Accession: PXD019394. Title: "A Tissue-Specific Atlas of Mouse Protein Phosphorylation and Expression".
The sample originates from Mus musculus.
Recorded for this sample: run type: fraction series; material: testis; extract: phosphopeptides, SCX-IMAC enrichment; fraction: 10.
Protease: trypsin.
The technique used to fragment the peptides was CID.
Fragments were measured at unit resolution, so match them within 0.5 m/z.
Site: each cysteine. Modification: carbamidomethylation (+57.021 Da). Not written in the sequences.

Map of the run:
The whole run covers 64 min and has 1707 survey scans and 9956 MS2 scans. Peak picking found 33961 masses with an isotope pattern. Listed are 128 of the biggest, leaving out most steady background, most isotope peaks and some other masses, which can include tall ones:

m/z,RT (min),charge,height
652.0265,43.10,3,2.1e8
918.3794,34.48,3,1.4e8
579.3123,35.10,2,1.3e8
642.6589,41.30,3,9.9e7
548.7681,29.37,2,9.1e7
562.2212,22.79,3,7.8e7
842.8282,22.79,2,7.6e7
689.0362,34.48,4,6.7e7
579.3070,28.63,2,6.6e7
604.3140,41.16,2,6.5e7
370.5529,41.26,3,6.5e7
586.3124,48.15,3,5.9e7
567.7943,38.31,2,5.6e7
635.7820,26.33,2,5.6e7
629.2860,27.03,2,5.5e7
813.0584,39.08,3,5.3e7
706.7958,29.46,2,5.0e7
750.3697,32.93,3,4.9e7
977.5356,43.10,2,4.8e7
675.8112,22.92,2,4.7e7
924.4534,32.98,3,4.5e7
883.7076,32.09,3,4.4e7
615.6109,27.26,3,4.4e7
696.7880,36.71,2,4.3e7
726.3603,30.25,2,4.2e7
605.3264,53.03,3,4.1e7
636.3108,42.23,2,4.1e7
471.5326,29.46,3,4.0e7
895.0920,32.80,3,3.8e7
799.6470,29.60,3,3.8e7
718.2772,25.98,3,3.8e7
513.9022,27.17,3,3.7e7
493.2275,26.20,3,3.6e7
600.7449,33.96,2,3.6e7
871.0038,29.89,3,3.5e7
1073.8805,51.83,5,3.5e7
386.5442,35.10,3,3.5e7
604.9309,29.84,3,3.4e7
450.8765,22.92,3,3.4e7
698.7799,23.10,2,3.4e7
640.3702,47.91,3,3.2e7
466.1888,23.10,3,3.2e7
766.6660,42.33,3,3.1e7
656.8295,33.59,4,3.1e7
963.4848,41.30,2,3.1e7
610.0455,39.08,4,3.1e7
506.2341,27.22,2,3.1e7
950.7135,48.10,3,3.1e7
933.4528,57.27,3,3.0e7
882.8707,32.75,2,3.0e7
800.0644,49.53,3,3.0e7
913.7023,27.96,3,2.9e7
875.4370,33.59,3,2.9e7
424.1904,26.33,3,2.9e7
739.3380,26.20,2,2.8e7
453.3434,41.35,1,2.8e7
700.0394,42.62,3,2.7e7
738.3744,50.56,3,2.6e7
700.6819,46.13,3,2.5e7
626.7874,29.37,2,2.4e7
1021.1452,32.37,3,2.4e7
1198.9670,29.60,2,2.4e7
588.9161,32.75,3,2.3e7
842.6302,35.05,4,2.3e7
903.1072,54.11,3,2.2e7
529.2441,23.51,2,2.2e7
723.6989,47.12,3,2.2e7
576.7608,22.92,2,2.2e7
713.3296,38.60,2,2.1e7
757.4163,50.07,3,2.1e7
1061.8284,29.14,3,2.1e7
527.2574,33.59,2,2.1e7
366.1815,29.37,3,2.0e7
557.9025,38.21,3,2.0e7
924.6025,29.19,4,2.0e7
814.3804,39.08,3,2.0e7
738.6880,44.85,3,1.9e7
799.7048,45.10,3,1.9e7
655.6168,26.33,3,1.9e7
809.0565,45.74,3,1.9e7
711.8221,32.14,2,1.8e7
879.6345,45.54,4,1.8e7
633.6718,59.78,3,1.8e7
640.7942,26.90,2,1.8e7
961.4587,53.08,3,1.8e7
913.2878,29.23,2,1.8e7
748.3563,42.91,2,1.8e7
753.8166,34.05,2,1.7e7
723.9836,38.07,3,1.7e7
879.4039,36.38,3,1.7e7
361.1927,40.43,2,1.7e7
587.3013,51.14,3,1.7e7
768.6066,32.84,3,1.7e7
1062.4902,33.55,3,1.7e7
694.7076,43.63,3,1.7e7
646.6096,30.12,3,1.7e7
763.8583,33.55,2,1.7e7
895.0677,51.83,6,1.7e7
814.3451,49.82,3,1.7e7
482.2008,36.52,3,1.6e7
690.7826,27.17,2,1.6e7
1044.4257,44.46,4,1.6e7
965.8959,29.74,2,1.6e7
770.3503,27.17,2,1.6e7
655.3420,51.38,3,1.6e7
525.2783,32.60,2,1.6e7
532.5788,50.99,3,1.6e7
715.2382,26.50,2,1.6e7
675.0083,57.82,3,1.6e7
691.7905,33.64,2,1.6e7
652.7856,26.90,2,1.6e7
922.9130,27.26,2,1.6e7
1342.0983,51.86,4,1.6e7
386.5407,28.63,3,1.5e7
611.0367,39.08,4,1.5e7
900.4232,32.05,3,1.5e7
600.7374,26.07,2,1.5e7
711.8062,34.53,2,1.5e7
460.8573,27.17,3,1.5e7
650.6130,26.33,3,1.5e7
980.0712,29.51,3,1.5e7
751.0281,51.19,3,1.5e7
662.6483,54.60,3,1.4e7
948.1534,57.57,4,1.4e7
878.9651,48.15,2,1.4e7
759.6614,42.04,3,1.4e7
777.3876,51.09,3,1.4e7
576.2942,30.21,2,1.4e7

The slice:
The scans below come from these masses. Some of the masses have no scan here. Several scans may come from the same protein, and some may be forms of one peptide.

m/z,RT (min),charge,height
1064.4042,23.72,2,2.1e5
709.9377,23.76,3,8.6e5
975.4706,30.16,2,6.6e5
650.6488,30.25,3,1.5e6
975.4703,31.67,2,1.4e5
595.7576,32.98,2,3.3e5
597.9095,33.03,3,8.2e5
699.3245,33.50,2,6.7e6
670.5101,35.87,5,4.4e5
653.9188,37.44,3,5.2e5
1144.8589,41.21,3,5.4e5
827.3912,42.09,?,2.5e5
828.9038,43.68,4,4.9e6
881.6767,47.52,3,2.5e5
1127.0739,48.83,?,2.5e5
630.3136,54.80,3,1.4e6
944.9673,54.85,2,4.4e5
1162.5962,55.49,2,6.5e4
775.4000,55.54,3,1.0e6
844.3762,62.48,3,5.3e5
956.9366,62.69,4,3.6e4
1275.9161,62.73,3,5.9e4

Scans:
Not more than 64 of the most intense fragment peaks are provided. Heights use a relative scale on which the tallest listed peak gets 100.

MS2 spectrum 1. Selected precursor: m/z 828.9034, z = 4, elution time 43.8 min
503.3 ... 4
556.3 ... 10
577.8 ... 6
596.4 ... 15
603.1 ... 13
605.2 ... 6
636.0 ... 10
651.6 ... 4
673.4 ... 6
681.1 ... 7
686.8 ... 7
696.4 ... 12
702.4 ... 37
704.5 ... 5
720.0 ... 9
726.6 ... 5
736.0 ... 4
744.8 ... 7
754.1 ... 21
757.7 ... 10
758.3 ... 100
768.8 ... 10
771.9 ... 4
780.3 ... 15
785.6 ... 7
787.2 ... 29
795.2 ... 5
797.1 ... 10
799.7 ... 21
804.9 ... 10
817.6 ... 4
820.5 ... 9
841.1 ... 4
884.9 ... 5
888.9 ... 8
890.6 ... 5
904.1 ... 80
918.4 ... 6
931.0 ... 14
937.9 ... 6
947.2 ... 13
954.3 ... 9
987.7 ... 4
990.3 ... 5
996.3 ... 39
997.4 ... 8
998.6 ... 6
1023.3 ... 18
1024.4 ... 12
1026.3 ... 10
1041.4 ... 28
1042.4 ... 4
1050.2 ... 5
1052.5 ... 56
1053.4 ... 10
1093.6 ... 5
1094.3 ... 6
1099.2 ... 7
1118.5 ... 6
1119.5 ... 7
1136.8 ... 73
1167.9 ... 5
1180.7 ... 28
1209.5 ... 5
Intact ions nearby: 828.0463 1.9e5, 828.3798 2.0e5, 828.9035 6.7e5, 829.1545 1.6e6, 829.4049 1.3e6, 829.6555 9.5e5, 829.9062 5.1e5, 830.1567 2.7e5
Identified fragments:
- 702.4: y6
- 904.1: y16++
- 1052.5: y19++
- 1136.8: y21++
- 758.3: y21+++
- 787.2: y22+++
- 954.3: b8
- 1041.4: b9
- 1209.5: b11
- 937.9: b18++
- 556.3: b11-H3PO4++
- 888.9: b18-H3PO4++
- 603.1: y5 or y16+++
- 754.1: b6 or b14++
- 1042.4: b9 M+1
Likeliest peptide: RTVS(+79.97)ETSLSPAPSLPEAAQRPEEPVPEAMR
Estimated confidence: unlikely
Runners-up: RTVSETS(+79.97)LSPAPSLPEAAQRPEEPVPEAMR - unlikely; RT(+79.97)VSETSLSPAPSLPEAAQRPEEPVPEAMR - unlikely; RTVSETSLS(+79.97)PAPSLPEAAQRPEEPVPEAMR - unlikely

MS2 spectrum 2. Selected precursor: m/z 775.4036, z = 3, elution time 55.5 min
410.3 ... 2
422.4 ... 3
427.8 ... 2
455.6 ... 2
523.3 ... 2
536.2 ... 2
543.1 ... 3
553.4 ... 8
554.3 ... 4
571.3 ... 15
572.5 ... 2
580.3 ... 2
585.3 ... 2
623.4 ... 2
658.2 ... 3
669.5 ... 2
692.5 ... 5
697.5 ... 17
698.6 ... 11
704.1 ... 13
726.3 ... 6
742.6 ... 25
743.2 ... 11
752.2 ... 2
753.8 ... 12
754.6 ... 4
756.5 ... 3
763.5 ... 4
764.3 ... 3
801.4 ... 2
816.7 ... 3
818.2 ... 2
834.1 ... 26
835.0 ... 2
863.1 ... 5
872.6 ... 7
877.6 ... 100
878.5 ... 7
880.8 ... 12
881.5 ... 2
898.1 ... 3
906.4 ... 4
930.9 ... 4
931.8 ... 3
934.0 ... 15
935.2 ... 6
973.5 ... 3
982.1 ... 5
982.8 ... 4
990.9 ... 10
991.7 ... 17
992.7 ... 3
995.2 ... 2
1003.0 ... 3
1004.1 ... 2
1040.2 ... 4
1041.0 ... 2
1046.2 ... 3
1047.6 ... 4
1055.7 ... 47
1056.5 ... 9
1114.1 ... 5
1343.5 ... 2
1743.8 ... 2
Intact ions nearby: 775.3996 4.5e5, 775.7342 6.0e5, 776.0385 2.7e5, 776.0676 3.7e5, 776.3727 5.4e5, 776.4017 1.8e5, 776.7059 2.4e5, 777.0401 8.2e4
Identified fragments:
- 756.5: y6
- 697.5: y12++
- 753.8: y13++
- 834.1: y14++
- 877.6: y15++
- 934.0: y16++
- 990.9: y17++
- 1055.7: y18++
- 704.1: y18+++
- 571.3: b5
- 658.2: b6
- 818.2: b7
- 982.1: y17-H2O++
- 553.4: b5-H2O
- 801.4: b7-NH3
Likeliest peptide: TIENLSCLPVLNTLQMAHNR
Estimated confidence: probable

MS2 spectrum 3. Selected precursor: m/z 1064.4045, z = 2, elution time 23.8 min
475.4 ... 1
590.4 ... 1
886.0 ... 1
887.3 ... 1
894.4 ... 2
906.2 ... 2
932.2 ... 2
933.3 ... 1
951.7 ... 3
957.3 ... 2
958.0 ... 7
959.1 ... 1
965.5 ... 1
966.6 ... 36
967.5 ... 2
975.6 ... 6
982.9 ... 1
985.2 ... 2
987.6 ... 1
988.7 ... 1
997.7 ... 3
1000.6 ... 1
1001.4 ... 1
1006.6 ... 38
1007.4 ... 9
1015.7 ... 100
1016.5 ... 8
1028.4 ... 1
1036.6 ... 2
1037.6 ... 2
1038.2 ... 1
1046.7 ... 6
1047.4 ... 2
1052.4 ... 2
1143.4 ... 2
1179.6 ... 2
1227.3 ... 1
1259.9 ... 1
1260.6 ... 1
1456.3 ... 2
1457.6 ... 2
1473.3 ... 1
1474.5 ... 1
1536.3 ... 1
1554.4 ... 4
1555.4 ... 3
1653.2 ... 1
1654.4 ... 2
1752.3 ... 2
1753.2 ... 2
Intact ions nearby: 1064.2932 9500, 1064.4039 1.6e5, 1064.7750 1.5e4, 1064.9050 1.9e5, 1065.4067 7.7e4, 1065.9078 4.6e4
Identified fragments:
- 985.2: b8
- 887.3: b8-H3PO4
- 1015.7: parent-H3PO4++
Likeliest peptide: NS(+79.97)QEDSEDS(+79.97)EEKDVKTK
Estimated confidence: possible
Runners-up: NSQEDS(+79.97)EDS(+79.97)EEKDVKTK - unlikely; NS(+79.97)QEDS(+79.97)EDSEEKDVKTK - unlikely

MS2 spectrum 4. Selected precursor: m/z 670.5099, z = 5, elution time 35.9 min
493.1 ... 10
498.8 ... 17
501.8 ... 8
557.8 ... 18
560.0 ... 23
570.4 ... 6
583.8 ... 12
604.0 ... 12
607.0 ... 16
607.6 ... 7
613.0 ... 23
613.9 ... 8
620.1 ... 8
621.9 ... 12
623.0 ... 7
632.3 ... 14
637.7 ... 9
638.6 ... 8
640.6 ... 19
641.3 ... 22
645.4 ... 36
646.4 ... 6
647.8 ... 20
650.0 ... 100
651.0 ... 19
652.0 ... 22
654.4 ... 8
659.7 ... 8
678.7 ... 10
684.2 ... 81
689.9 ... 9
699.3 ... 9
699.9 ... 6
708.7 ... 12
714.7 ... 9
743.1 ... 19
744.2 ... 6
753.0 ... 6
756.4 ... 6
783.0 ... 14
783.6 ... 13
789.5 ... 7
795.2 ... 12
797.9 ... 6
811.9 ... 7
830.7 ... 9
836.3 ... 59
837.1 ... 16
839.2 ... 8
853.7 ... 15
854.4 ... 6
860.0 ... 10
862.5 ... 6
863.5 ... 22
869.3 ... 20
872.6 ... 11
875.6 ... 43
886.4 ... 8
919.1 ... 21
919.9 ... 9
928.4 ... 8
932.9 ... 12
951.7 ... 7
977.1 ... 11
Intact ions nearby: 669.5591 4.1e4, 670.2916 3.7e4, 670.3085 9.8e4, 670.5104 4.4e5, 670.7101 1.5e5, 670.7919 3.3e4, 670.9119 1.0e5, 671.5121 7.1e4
Identified fragments: nothing assigned
Likeliest peptide: no peptide assigned

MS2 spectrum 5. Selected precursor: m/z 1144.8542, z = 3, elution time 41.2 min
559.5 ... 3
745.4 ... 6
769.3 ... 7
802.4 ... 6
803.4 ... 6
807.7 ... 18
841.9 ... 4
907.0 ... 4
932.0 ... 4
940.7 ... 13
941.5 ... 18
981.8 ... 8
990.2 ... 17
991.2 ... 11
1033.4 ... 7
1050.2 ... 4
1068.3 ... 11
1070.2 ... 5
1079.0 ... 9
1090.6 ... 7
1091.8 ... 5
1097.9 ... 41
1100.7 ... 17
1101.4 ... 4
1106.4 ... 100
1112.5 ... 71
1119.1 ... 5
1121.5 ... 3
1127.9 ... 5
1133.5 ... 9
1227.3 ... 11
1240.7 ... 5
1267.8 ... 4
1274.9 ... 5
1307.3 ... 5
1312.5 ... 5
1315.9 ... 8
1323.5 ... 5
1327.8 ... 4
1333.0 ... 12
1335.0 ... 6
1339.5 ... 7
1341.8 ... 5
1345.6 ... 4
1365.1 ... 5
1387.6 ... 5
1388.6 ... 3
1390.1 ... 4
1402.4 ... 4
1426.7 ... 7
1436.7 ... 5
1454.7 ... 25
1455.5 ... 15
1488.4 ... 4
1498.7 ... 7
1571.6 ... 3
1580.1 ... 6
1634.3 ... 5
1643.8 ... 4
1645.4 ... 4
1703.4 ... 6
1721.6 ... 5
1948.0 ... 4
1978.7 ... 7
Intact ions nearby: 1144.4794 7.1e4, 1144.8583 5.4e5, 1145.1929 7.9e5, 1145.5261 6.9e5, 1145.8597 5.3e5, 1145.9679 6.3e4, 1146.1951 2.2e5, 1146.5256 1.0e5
Identified fragments:
- 802.4: y7
- 1387.6: y12
- 807.7: y14++
- 941.5: y16++
- 1978.7: y17
- 990.2: y17++
- 1333.0: y24++
- 1488.4: y27++
- 1106.4: y30+++
- 769.3: b7
- 1068.3: b10
- 1454.7: b14
- 1643.8: b30++
- 1498.7: y13-H2O
- 841.9: y15-H3PO4++
- 1100.7: y30-H2O+++
- 1436.7: b14-H2O
- 1948.0: b19-H3PO4
- 1315.9: b25-H3PO4++ or b24++
- 1112.5: parent-H3PO4+++
- 1455.5: b14 M+1
Likeliest peptide: DRGETPLPDSEGSIPTS(+79.97)PEAEEKQPMGEIQK
Estimated confidence: probable
Runners-up: DRGETPLPDSEGSIPT(+79.97)SPEAEEKQPMGEIQK - unlikely

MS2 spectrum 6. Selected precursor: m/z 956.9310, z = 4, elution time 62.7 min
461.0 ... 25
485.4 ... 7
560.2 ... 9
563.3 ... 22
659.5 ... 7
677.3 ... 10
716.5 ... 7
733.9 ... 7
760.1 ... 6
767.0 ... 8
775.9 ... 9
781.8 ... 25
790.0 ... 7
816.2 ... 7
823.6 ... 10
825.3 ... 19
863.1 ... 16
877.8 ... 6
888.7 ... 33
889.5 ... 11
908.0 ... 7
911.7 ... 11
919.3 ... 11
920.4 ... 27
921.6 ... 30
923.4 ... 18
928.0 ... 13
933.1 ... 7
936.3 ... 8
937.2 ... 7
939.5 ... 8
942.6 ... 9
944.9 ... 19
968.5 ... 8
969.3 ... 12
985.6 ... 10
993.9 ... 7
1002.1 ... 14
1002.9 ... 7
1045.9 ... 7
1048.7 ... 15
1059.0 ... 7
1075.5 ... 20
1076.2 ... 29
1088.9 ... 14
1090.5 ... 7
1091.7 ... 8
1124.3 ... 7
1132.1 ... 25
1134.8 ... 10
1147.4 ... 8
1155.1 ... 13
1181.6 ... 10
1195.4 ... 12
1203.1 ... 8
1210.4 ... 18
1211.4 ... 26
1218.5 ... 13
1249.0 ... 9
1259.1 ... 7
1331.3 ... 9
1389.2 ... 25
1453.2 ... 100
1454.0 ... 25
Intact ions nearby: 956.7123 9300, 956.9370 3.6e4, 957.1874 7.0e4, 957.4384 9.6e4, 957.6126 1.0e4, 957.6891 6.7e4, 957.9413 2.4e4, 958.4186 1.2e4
Identified fragments:
- 563.3: y4
- 823.6: y6
- 920.4: y7
- 461.0: y7++
- 1048.7: y8
- 888.7: y14++
- 944.9: y15++
- 1002.1: y16++
- 1075.5: y17++
- 1132.1: y18++
- 1181.6: y19++
- 781.8: b13++
- 911.7: b15++
- 1211.4: b20++
- 1389.2: b23++
- 1453.2: b24++
- 969.3: b24+++ or b16++
Likeliest peptide: SKDEEADSDNY(+79.97)EVLFNLEELKLDQPFIDCIR
Estimated confidence: possible
Runners-up: S(+79.97)KDEEADSDNYEVLFNLEELKLDQPFIDCIR - unlikely; SKDEEADS(+79.97)DNYEVLFNLEELKLDQPFIDCIR - unlikely

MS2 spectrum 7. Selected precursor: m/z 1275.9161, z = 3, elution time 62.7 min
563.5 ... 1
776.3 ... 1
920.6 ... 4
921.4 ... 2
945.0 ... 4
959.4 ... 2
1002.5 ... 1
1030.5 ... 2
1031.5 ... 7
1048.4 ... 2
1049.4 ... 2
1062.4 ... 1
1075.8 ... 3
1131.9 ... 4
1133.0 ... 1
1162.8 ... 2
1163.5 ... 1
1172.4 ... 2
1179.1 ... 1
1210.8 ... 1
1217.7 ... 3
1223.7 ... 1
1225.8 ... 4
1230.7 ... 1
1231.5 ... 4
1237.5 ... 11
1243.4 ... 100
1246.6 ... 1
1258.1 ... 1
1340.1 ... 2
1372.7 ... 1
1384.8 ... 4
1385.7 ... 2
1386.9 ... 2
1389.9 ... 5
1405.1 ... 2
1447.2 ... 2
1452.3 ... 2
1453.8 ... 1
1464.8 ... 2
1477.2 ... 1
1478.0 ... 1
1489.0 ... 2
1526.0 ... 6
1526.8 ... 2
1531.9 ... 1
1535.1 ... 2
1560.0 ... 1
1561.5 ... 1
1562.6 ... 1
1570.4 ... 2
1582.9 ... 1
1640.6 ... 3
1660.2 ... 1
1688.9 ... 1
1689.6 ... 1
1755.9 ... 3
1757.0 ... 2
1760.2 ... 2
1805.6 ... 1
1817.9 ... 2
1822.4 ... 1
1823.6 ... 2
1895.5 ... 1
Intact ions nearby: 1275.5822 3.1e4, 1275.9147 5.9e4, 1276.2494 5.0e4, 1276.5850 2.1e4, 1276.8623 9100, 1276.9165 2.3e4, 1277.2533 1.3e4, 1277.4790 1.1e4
Identified fragments:
- 945.0: y15++
- 1389.9: b23++
- 1031.5: y8-NH3
- 1237.5: y20-H2O++
- 1570.4: y26-H3PO4++
- 959.4: b9-H3PO4
- 1162.8: b20-H3PO4++
- 1640.6: b28-H3PO4++
- 1243.4: parent-H3PO4+++
Likeliest peptide: SKDEEADS(+79.97)DNYEVLFN(+0.98)LEELKLDQPFIDCIR
Estimated confidence: unlikely
Runners-up: SKDEEADS(+79.97)DN(+0.98)YEVLFNLEELKLDQPFIDCIR - unlikely; SKDEEADS(+79.97)DNYEVLFNLEELKLDQPFIDCIR picked at isotope +1 - unlikely; S(+79.97)KDEEADSDNYEVLFNLEELKLDQPFIDCIR picked at isotope +1 - unlikely

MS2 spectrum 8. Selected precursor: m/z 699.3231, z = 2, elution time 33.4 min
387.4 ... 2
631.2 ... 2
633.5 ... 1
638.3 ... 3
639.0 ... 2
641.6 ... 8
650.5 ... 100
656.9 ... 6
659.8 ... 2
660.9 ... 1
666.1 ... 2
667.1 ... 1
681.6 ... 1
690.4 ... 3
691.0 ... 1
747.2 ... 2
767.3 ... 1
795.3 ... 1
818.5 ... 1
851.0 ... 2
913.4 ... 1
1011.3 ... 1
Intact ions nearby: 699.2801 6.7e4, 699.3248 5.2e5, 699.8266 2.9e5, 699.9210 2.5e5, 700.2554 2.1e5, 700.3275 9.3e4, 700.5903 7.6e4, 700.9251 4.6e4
Identified fragments:
- 913.4: b8-H3PO4
- 650.5: parent-H3PO4++
- 690.4: parent-H2O++
Likeliest peptide: RLS(+79.97)QSDEDVIR
Estimated confidence: possible
Runners-up: RLSQS(+79.97)DEDVIR - unlikely

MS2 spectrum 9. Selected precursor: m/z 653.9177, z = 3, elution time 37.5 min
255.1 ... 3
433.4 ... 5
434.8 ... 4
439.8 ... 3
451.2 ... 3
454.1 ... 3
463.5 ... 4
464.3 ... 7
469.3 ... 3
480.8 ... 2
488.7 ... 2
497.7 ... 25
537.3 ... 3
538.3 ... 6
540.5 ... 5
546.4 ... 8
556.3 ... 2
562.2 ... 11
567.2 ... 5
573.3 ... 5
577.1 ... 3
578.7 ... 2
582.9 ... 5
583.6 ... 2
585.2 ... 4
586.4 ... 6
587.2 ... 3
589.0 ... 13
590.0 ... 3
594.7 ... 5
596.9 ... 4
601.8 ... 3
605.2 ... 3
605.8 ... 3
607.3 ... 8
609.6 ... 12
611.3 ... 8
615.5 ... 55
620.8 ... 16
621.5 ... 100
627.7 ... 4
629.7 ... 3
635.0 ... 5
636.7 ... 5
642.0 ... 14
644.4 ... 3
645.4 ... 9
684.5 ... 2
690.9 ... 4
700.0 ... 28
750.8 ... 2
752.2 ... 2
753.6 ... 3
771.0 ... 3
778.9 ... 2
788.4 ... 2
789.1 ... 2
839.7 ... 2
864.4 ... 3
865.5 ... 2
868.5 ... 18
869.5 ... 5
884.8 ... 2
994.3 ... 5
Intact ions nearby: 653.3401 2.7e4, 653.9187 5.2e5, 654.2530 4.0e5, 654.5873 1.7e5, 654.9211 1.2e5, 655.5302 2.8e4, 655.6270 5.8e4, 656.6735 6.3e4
Identified fragments:
- 537.3: y4
- 868.5: y7
- 700.0: y11++
- 562.2: b5
- 788.4: b7
- 464.3: b5-H3PO4
- 994.3: b9-H3PO4
- 497.7: b9-H3PO4++
- 546.4: b10-H3PO4++
- 771.0: b14-H3PO4++
- 621.5: parent-H3PO4+++
- 869.5: y7 M+1
Likeliest peptide: GADHT(+79.97)PEHS(+79.97)PSFTNFR
Estimated confidence: probable

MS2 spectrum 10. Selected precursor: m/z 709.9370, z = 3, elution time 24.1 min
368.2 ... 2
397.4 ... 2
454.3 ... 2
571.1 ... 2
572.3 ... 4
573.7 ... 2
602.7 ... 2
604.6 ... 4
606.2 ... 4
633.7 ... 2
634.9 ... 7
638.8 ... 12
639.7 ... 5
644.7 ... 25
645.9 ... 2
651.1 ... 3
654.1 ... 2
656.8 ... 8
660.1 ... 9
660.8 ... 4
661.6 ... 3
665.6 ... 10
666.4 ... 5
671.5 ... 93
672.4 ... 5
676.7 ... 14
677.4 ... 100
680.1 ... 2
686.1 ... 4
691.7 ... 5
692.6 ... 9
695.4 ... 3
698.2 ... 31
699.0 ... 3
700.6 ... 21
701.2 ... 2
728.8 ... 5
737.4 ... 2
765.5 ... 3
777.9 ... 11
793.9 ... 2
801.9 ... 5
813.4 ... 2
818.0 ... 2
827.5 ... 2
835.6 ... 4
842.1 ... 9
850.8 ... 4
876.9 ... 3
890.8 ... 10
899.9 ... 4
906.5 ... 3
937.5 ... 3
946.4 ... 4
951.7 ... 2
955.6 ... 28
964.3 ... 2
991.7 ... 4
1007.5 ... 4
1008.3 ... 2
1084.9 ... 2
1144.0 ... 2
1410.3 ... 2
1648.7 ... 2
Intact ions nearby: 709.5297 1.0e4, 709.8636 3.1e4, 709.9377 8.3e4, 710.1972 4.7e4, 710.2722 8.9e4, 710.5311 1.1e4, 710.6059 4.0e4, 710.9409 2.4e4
Identified fragments:
- 777.9: y12++
- 835.6: y13++
- 899.9: y14++
- 1007.5: y16++
- 1410.3: b11
- 876.9: b14++
- 991.7: b16++
- 700.6: y6-H2O
- 728.8: y12-H3PO4++
- 850.8: y14-H3PO4++
- 890.8: y14-H2O++
- 656.8: b11-H3PO4++
- 842.1: a7
- 677.4: parent-H3PO4+++
Likeliest peptide: NSQEDS(+79.97)EDS(+79.97)EEKDVKTK
Estimated confidence: possible
Runners-up: NSQEDS(+79.97)EDSEEKDVKT(+79.97)K - unlikely; NSQEDSEDS(+79.97)EEKDVKT(+79.97)K - unlikely

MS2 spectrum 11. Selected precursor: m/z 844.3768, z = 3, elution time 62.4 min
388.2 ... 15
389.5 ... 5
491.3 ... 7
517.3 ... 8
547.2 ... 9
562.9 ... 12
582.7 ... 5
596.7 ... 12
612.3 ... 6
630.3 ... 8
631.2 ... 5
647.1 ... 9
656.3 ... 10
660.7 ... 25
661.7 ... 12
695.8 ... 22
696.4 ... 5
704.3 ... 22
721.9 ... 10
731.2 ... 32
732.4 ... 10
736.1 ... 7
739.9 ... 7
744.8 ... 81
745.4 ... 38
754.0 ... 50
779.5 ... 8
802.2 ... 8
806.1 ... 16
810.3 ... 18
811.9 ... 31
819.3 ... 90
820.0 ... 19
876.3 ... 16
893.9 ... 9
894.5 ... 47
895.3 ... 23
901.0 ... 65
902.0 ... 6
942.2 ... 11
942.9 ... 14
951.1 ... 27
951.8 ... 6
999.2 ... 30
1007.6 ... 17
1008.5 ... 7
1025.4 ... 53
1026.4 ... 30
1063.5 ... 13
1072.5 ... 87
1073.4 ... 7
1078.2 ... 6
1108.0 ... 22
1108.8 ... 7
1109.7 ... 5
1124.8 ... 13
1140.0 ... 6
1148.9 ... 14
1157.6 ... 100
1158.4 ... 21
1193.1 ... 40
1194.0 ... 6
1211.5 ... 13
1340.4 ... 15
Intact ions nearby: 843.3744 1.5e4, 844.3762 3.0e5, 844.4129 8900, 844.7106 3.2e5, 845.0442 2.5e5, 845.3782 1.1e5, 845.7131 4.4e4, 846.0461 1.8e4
Identified fragments:
- 388.2: y4
- 517.3: y5
- 630.3: y6
- 731.2: y7
- 894.5: y8
- 1025.4: y9
- 562.9: y10++
- 1211.5: y11
- 1340.4: y12
- 1078.2: b8
- 660.7: b10++
- 704.3: b11++
- 754.0: b12++
- 819.3: b13++
- 901.0: b14++
- 951.1: b15++
- 1072.5: b17++
- 1108.0: b18++
- 1157.6: b19++
- 1193.1: b20++
- 876.3: y8-H2O
- 547.2: b9-H3PO4++
- 744.8: b12-H2O++
- 810.3: b13-H2O++
- 942.2: b15-H2O++
- 1063.5: b17-H2O++
- 811.9: parent-H3PO4+++
- 895.3: y8 M+1
- 1026.4: y9 M+1
Likeliest peptide: KRQSS(+79.97)ES(+79.97)DIESVMYTIEAVAK
Estimated confidence: unlikely
Runners-up: KRQS(+79.97)SES(+79.97)DIESVMYTIEAVAK - unlikely; KRQS(+79.97)S(+79.97)ESDIESVMYTIEAVAK - unlikely

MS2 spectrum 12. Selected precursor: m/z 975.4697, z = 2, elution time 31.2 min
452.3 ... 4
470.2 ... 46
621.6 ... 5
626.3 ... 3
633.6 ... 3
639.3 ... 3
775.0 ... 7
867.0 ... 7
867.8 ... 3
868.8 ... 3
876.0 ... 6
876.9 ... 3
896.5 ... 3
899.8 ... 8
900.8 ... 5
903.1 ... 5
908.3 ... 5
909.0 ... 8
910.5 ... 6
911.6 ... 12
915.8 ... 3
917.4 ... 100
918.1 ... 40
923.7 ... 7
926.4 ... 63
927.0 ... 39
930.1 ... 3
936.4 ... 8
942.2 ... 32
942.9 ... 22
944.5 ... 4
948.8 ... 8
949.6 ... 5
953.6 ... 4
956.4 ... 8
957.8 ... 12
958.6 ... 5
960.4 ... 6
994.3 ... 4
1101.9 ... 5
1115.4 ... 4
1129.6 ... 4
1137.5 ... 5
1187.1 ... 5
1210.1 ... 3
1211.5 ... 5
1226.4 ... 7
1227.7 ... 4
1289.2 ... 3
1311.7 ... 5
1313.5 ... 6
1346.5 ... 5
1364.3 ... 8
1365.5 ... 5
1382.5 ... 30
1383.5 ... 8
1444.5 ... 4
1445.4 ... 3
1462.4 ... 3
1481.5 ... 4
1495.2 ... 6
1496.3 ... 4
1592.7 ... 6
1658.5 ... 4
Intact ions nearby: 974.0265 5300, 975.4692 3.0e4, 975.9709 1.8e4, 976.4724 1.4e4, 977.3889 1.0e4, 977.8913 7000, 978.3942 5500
Identified fragments:
- 470.2: y4
- 994.3: y9
- 1592.7: y15
- 639.3: b7
- 956.4: b10
- 1226.4: b13
- 1313.5: b14
- 626.3: y6-H3PO4
- 896.5: y9-H3PO4
- 1382.5: b15-H3PO4
- 1462.4: b15-H2O
- 926.4: parent-H3PO4++
- 1383.5: b15-H3PO4 M+1
Likeliest peptide: AKGTPALTSEAAQSS(+79.97)PPTR
Estimated confidence: probable

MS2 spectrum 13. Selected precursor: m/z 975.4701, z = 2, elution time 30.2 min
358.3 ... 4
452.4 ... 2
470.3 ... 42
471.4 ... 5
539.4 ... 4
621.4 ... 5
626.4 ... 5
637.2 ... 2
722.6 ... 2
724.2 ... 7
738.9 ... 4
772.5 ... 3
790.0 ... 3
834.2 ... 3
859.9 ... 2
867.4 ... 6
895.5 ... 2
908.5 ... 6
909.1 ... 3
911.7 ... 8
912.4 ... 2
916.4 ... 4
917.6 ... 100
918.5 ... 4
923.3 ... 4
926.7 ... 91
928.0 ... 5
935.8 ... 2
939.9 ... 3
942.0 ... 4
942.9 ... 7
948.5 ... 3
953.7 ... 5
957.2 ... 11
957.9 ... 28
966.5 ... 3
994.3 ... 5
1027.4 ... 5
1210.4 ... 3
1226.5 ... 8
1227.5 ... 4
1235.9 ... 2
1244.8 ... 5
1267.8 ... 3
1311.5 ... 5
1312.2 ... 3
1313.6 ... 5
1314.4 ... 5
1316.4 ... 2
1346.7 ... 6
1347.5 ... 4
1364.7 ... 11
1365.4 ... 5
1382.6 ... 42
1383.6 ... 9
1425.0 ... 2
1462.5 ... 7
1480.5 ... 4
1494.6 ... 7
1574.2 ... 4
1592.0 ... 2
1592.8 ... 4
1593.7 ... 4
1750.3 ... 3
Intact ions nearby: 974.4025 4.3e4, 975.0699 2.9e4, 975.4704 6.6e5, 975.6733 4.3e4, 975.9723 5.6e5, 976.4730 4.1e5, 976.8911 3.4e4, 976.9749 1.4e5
The same precursor as scan 12. Shared peaks include that scan's b13, b14, y4, y9 and y15.
Identified fragments:
- 470.3: y4
- 637.2: y5
- 724.2: y6
- 923.3: y8
- 994.3: y9
- 1210.4: y11
- 1311.5: y12
- 1592.8: y15
- 939.9: y18++
- 358.3: b4
- 1027.4: b11
- 1226.5: b13
- 1313.6: b14
- 1480.5: b15
- 539.4: y5-H3PO4
- 626.4: y6-H3PO4
- 1494.6: y15-H3PO4
- 621.4: b7-H2O
- 1382.6: b15-H3PO4
- 1462.5: b15-H2O
- 926.7: parent-H3PO4++
- 966.5: parent-H2O++
- 471.4: y4 M+1
- 1227.5: b13 M+1
- 1383.6: b15-H3PO4 M+1
- 1593.7: y15 M+1
Likeliest peptide: AKGTPALTSEAAQSS(+79.97)PPTR
Estimated confidence: confident

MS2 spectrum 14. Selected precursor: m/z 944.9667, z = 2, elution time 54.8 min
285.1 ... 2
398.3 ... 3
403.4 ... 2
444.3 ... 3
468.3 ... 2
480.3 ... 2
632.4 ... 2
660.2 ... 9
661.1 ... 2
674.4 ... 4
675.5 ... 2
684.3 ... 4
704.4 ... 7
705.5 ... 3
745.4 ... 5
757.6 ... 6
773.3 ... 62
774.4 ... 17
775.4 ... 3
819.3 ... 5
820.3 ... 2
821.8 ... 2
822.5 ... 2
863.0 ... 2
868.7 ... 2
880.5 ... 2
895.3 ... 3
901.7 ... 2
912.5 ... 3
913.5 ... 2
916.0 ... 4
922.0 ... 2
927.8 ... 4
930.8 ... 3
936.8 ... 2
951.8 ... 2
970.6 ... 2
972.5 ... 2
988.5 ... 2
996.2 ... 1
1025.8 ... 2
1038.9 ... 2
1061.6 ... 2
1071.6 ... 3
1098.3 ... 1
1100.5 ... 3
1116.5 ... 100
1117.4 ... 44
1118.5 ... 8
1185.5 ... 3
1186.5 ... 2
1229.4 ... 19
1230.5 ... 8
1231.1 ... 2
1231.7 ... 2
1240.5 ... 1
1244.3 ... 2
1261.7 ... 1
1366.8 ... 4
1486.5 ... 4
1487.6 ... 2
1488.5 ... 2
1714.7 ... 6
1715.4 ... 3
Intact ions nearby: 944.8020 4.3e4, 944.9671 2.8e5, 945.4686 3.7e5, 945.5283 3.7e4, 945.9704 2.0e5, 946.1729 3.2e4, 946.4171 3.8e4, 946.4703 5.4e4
Identified fragments:
- 403.4: y3
- 704.4: y6
- 819.3: y7
- 1116.5: y10
- 1229.4: y11
- 1366.8: y12
- 757.6: y13++
- 821.8: y14++
- 895.3: y15++
- 660.2: b5
- 773.3: b6
- 1185.5: b10
- 1486.5: b13
- 1714.7: b15
- 632.4: a5
- 745.4: a6
- 661.1: b5 M+1
- 705.5: y6 M+1
- 774.4: b6 M+1
- 820.3: y7 M+1
- 1117.4: y10 M+1
- 1186.5: b10 M+1
- 1230.5: y11 M+1
- 1487.6: b13 M+1
Likeliest peptide: VFEFHLPAEDMAVIDR
Estimated confidence: confident

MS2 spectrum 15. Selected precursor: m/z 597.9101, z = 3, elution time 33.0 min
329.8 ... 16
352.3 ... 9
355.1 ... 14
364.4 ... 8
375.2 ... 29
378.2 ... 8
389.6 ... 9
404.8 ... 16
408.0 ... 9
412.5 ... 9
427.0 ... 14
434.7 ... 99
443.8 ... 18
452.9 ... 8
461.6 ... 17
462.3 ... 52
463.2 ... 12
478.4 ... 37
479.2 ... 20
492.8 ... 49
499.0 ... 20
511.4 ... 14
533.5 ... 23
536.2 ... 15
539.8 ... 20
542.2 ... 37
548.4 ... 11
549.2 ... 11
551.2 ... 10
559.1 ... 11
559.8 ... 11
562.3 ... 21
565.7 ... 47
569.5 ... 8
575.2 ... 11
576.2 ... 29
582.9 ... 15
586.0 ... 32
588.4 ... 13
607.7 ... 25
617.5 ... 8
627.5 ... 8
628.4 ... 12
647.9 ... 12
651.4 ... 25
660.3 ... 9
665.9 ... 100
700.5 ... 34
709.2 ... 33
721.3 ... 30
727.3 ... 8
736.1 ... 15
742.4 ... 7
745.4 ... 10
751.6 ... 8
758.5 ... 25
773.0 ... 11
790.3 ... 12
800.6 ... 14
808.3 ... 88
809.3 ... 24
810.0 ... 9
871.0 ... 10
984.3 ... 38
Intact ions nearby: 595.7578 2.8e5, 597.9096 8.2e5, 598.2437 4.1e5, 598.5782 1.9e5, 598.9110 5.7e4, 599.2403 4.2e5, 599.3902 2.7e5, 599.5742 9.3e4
Identified fragments:
- 375.2: y3
- 462.3: y4
- 721.3: y6
- 808.3: y7
- 404.8: y7++
- 984.3: b9
- 492.8: b9++
- 536.2: b10++
- 665.9: b12++
- 709.2: b13++
- 575.2: y5-H2O
- 576.2: y5-NH3
- 329.8: b7-H3PO4++
- 443.8: b9-H3PO4++
- 551.2: b11-H3PO4++
- 660.3: b13-H3PO4++
- 700.5: b13-H2O++
- 565.7: parent-H3PO4+++
- 463.2: y4 M+1
Likeliest peptide: GRSS(+79.97)GACDISQMSAER
Estimated confidence: possible
Runners-up: GRS(+79.97)SGACDISQMSAER - possible

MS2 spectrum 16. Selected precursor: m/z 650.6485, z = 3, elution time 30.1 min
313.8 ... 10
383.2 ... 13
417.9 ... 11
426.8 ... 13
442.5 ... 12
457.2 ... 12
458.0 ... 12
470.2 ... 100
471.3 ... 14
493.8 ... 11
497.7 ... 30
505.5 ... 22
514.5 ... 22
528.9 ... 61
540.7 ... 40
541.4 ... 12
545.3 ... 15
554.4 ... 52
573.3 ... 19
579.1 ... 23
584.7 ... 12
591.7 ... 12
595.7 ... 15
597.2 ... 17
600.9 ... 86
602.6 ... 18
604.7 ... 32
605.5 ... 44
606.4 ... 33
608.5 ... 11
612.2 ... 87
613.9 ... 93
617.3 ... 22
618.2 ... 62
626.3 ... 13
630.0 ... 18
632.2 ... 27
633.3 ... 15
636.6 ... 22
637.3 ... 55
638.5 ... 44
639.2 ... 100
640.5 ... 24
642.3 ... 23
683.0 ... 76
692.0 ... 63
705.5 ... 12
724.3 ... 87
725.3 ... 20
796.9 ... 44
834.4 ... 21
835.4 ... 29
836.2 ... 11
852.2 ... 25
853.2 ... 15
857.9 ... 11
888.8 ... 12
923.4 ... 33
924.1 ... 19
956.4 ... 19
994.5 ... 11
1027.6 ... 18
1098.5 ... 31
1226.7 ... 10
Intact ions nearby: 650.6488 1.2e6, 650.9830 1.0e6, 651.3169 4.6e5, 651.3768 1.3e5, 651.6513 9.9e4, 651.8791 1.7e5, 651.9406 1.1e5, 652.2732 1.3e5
The same neutral mass as scan 12, at another charge. The peaks in common include scan 12's b7, b10, b13, y4 and y9.
Identified fragments:
- 470.2: y4
- 637.3: y5
- 724.3: y6
- 852.2: y7
- 426.8: y7++
- 923.4: y8
- 994.5: y9
- 497.7: y9++
- 796.9: y15++
- 639.2: b7
- 956.4: b10
- 1027.6: b11
- 514.5: b11++
- 1098.5: b12
- 1226.7: b13
- 613.9: b13++
- 888.8: b18++
- 626.3: y6-H3PO4
- 313.8: y6-H3PO4++
- 692.0: b15-H3PO4++
- 618.2: parent-H3PO4+++
- 471.3: y4 M+1
- 725.3: y6 M+1
- 853.2: y7 M+1
Likeliest peptide: AKGTPALTSEAAQSS(+79.97)PPTR
Estimated confidence: confident

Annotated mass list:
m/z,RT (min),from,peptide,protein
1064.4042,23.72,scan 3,NS(+79.97)QEDSEDS(+79.97)EEKDVKTK (site uncertain),Nucks1
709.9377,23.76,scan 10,NSQEDS(+79.97)EDS(+79.97)EEKDVKTK (site uncertain),Nucks1
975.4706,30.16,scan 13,AKGTPALTSEAAQSS(+79.97)PPTR,Radil
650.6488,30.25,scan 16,AKGTPALTSEAAQSS(+79.97)PPTR,Radil
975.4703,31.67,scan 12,AKGTPALTSEAAQSS(+79.97)PPTR,Radil
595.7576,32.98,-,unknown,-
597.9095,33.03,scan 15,GRSS(+79.97)GACDISQMSAER (site uncertain),Baz1a
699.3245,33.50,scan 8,RLS(+79.97)QSDEDVIR (only a guess),"Wdr26, if the peptide is right"
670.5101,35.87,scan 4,unknown,-
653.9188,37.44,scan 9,GADHT(+79.97)PEHS(+79.97)PSFTNFR,Baz1a
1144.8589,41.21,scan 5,DRGETPLPDSEGSIPTS(+79.97)PEAEEKQPMGEIQK (site uncertain),Dnaaf1
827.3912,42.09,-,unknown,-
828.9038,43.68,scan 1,RTVS(+79.97)ETSLSPAPSLPEAAQRPEEPVPEAMR (only a guess),"Radil, if the peptide is right"
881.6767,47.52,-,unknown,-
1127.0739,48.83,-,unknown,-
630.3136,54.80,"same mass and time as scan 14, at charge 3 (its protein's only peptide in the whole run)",VFEFHLPAEDMAVIDR,Akr1cl (rests on one peptide)
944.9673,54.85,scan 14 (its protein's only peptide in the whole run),VFEFHLPAEDMAVIDR,Akr1cl (rests on one peptide)
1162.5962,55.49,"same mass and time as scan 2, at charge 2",TIENLSCLPVLNTLQMAHNR,Dnaaf1
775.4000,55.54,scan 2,TIENLSCLPVLNTLQMAHNR,Dnaaf1
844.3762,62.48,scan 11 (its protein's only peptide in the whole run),KRQSS(+79.97)ES(+79.97)DIESVMYTIEAVAK (site uncertain),Bbx (rests on one peptide)
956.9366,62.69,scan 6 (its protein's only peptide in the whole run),SKDEEADSDNY(+79.97)EVLFNLEELKLDQPFIDCIR (site uncertain),Prepl (rests on one peptide)
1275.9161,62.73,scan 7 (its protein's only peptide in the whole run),SKDEEADS(+79.97)DNYEVLFN(+0.98)LEELKLDQPFIDCIR (modification uncertain),Prepl (rests on one peptide)

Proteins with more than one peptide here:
- Scans 2 and 5: 2 peptides of Dynein axonemal assembly factor 1 (Dnaaf1, Q9D2H9). These scans cover residues 181-200 and 333-363 of its 634 residues.
- Scans 9 and 15: 2 peptides of Bromodomain adjacent to zinc finger domain protein 1A (Baz1a, O88379). These scans cover residues 960-975 and 1362-1377 of its 1555 residues.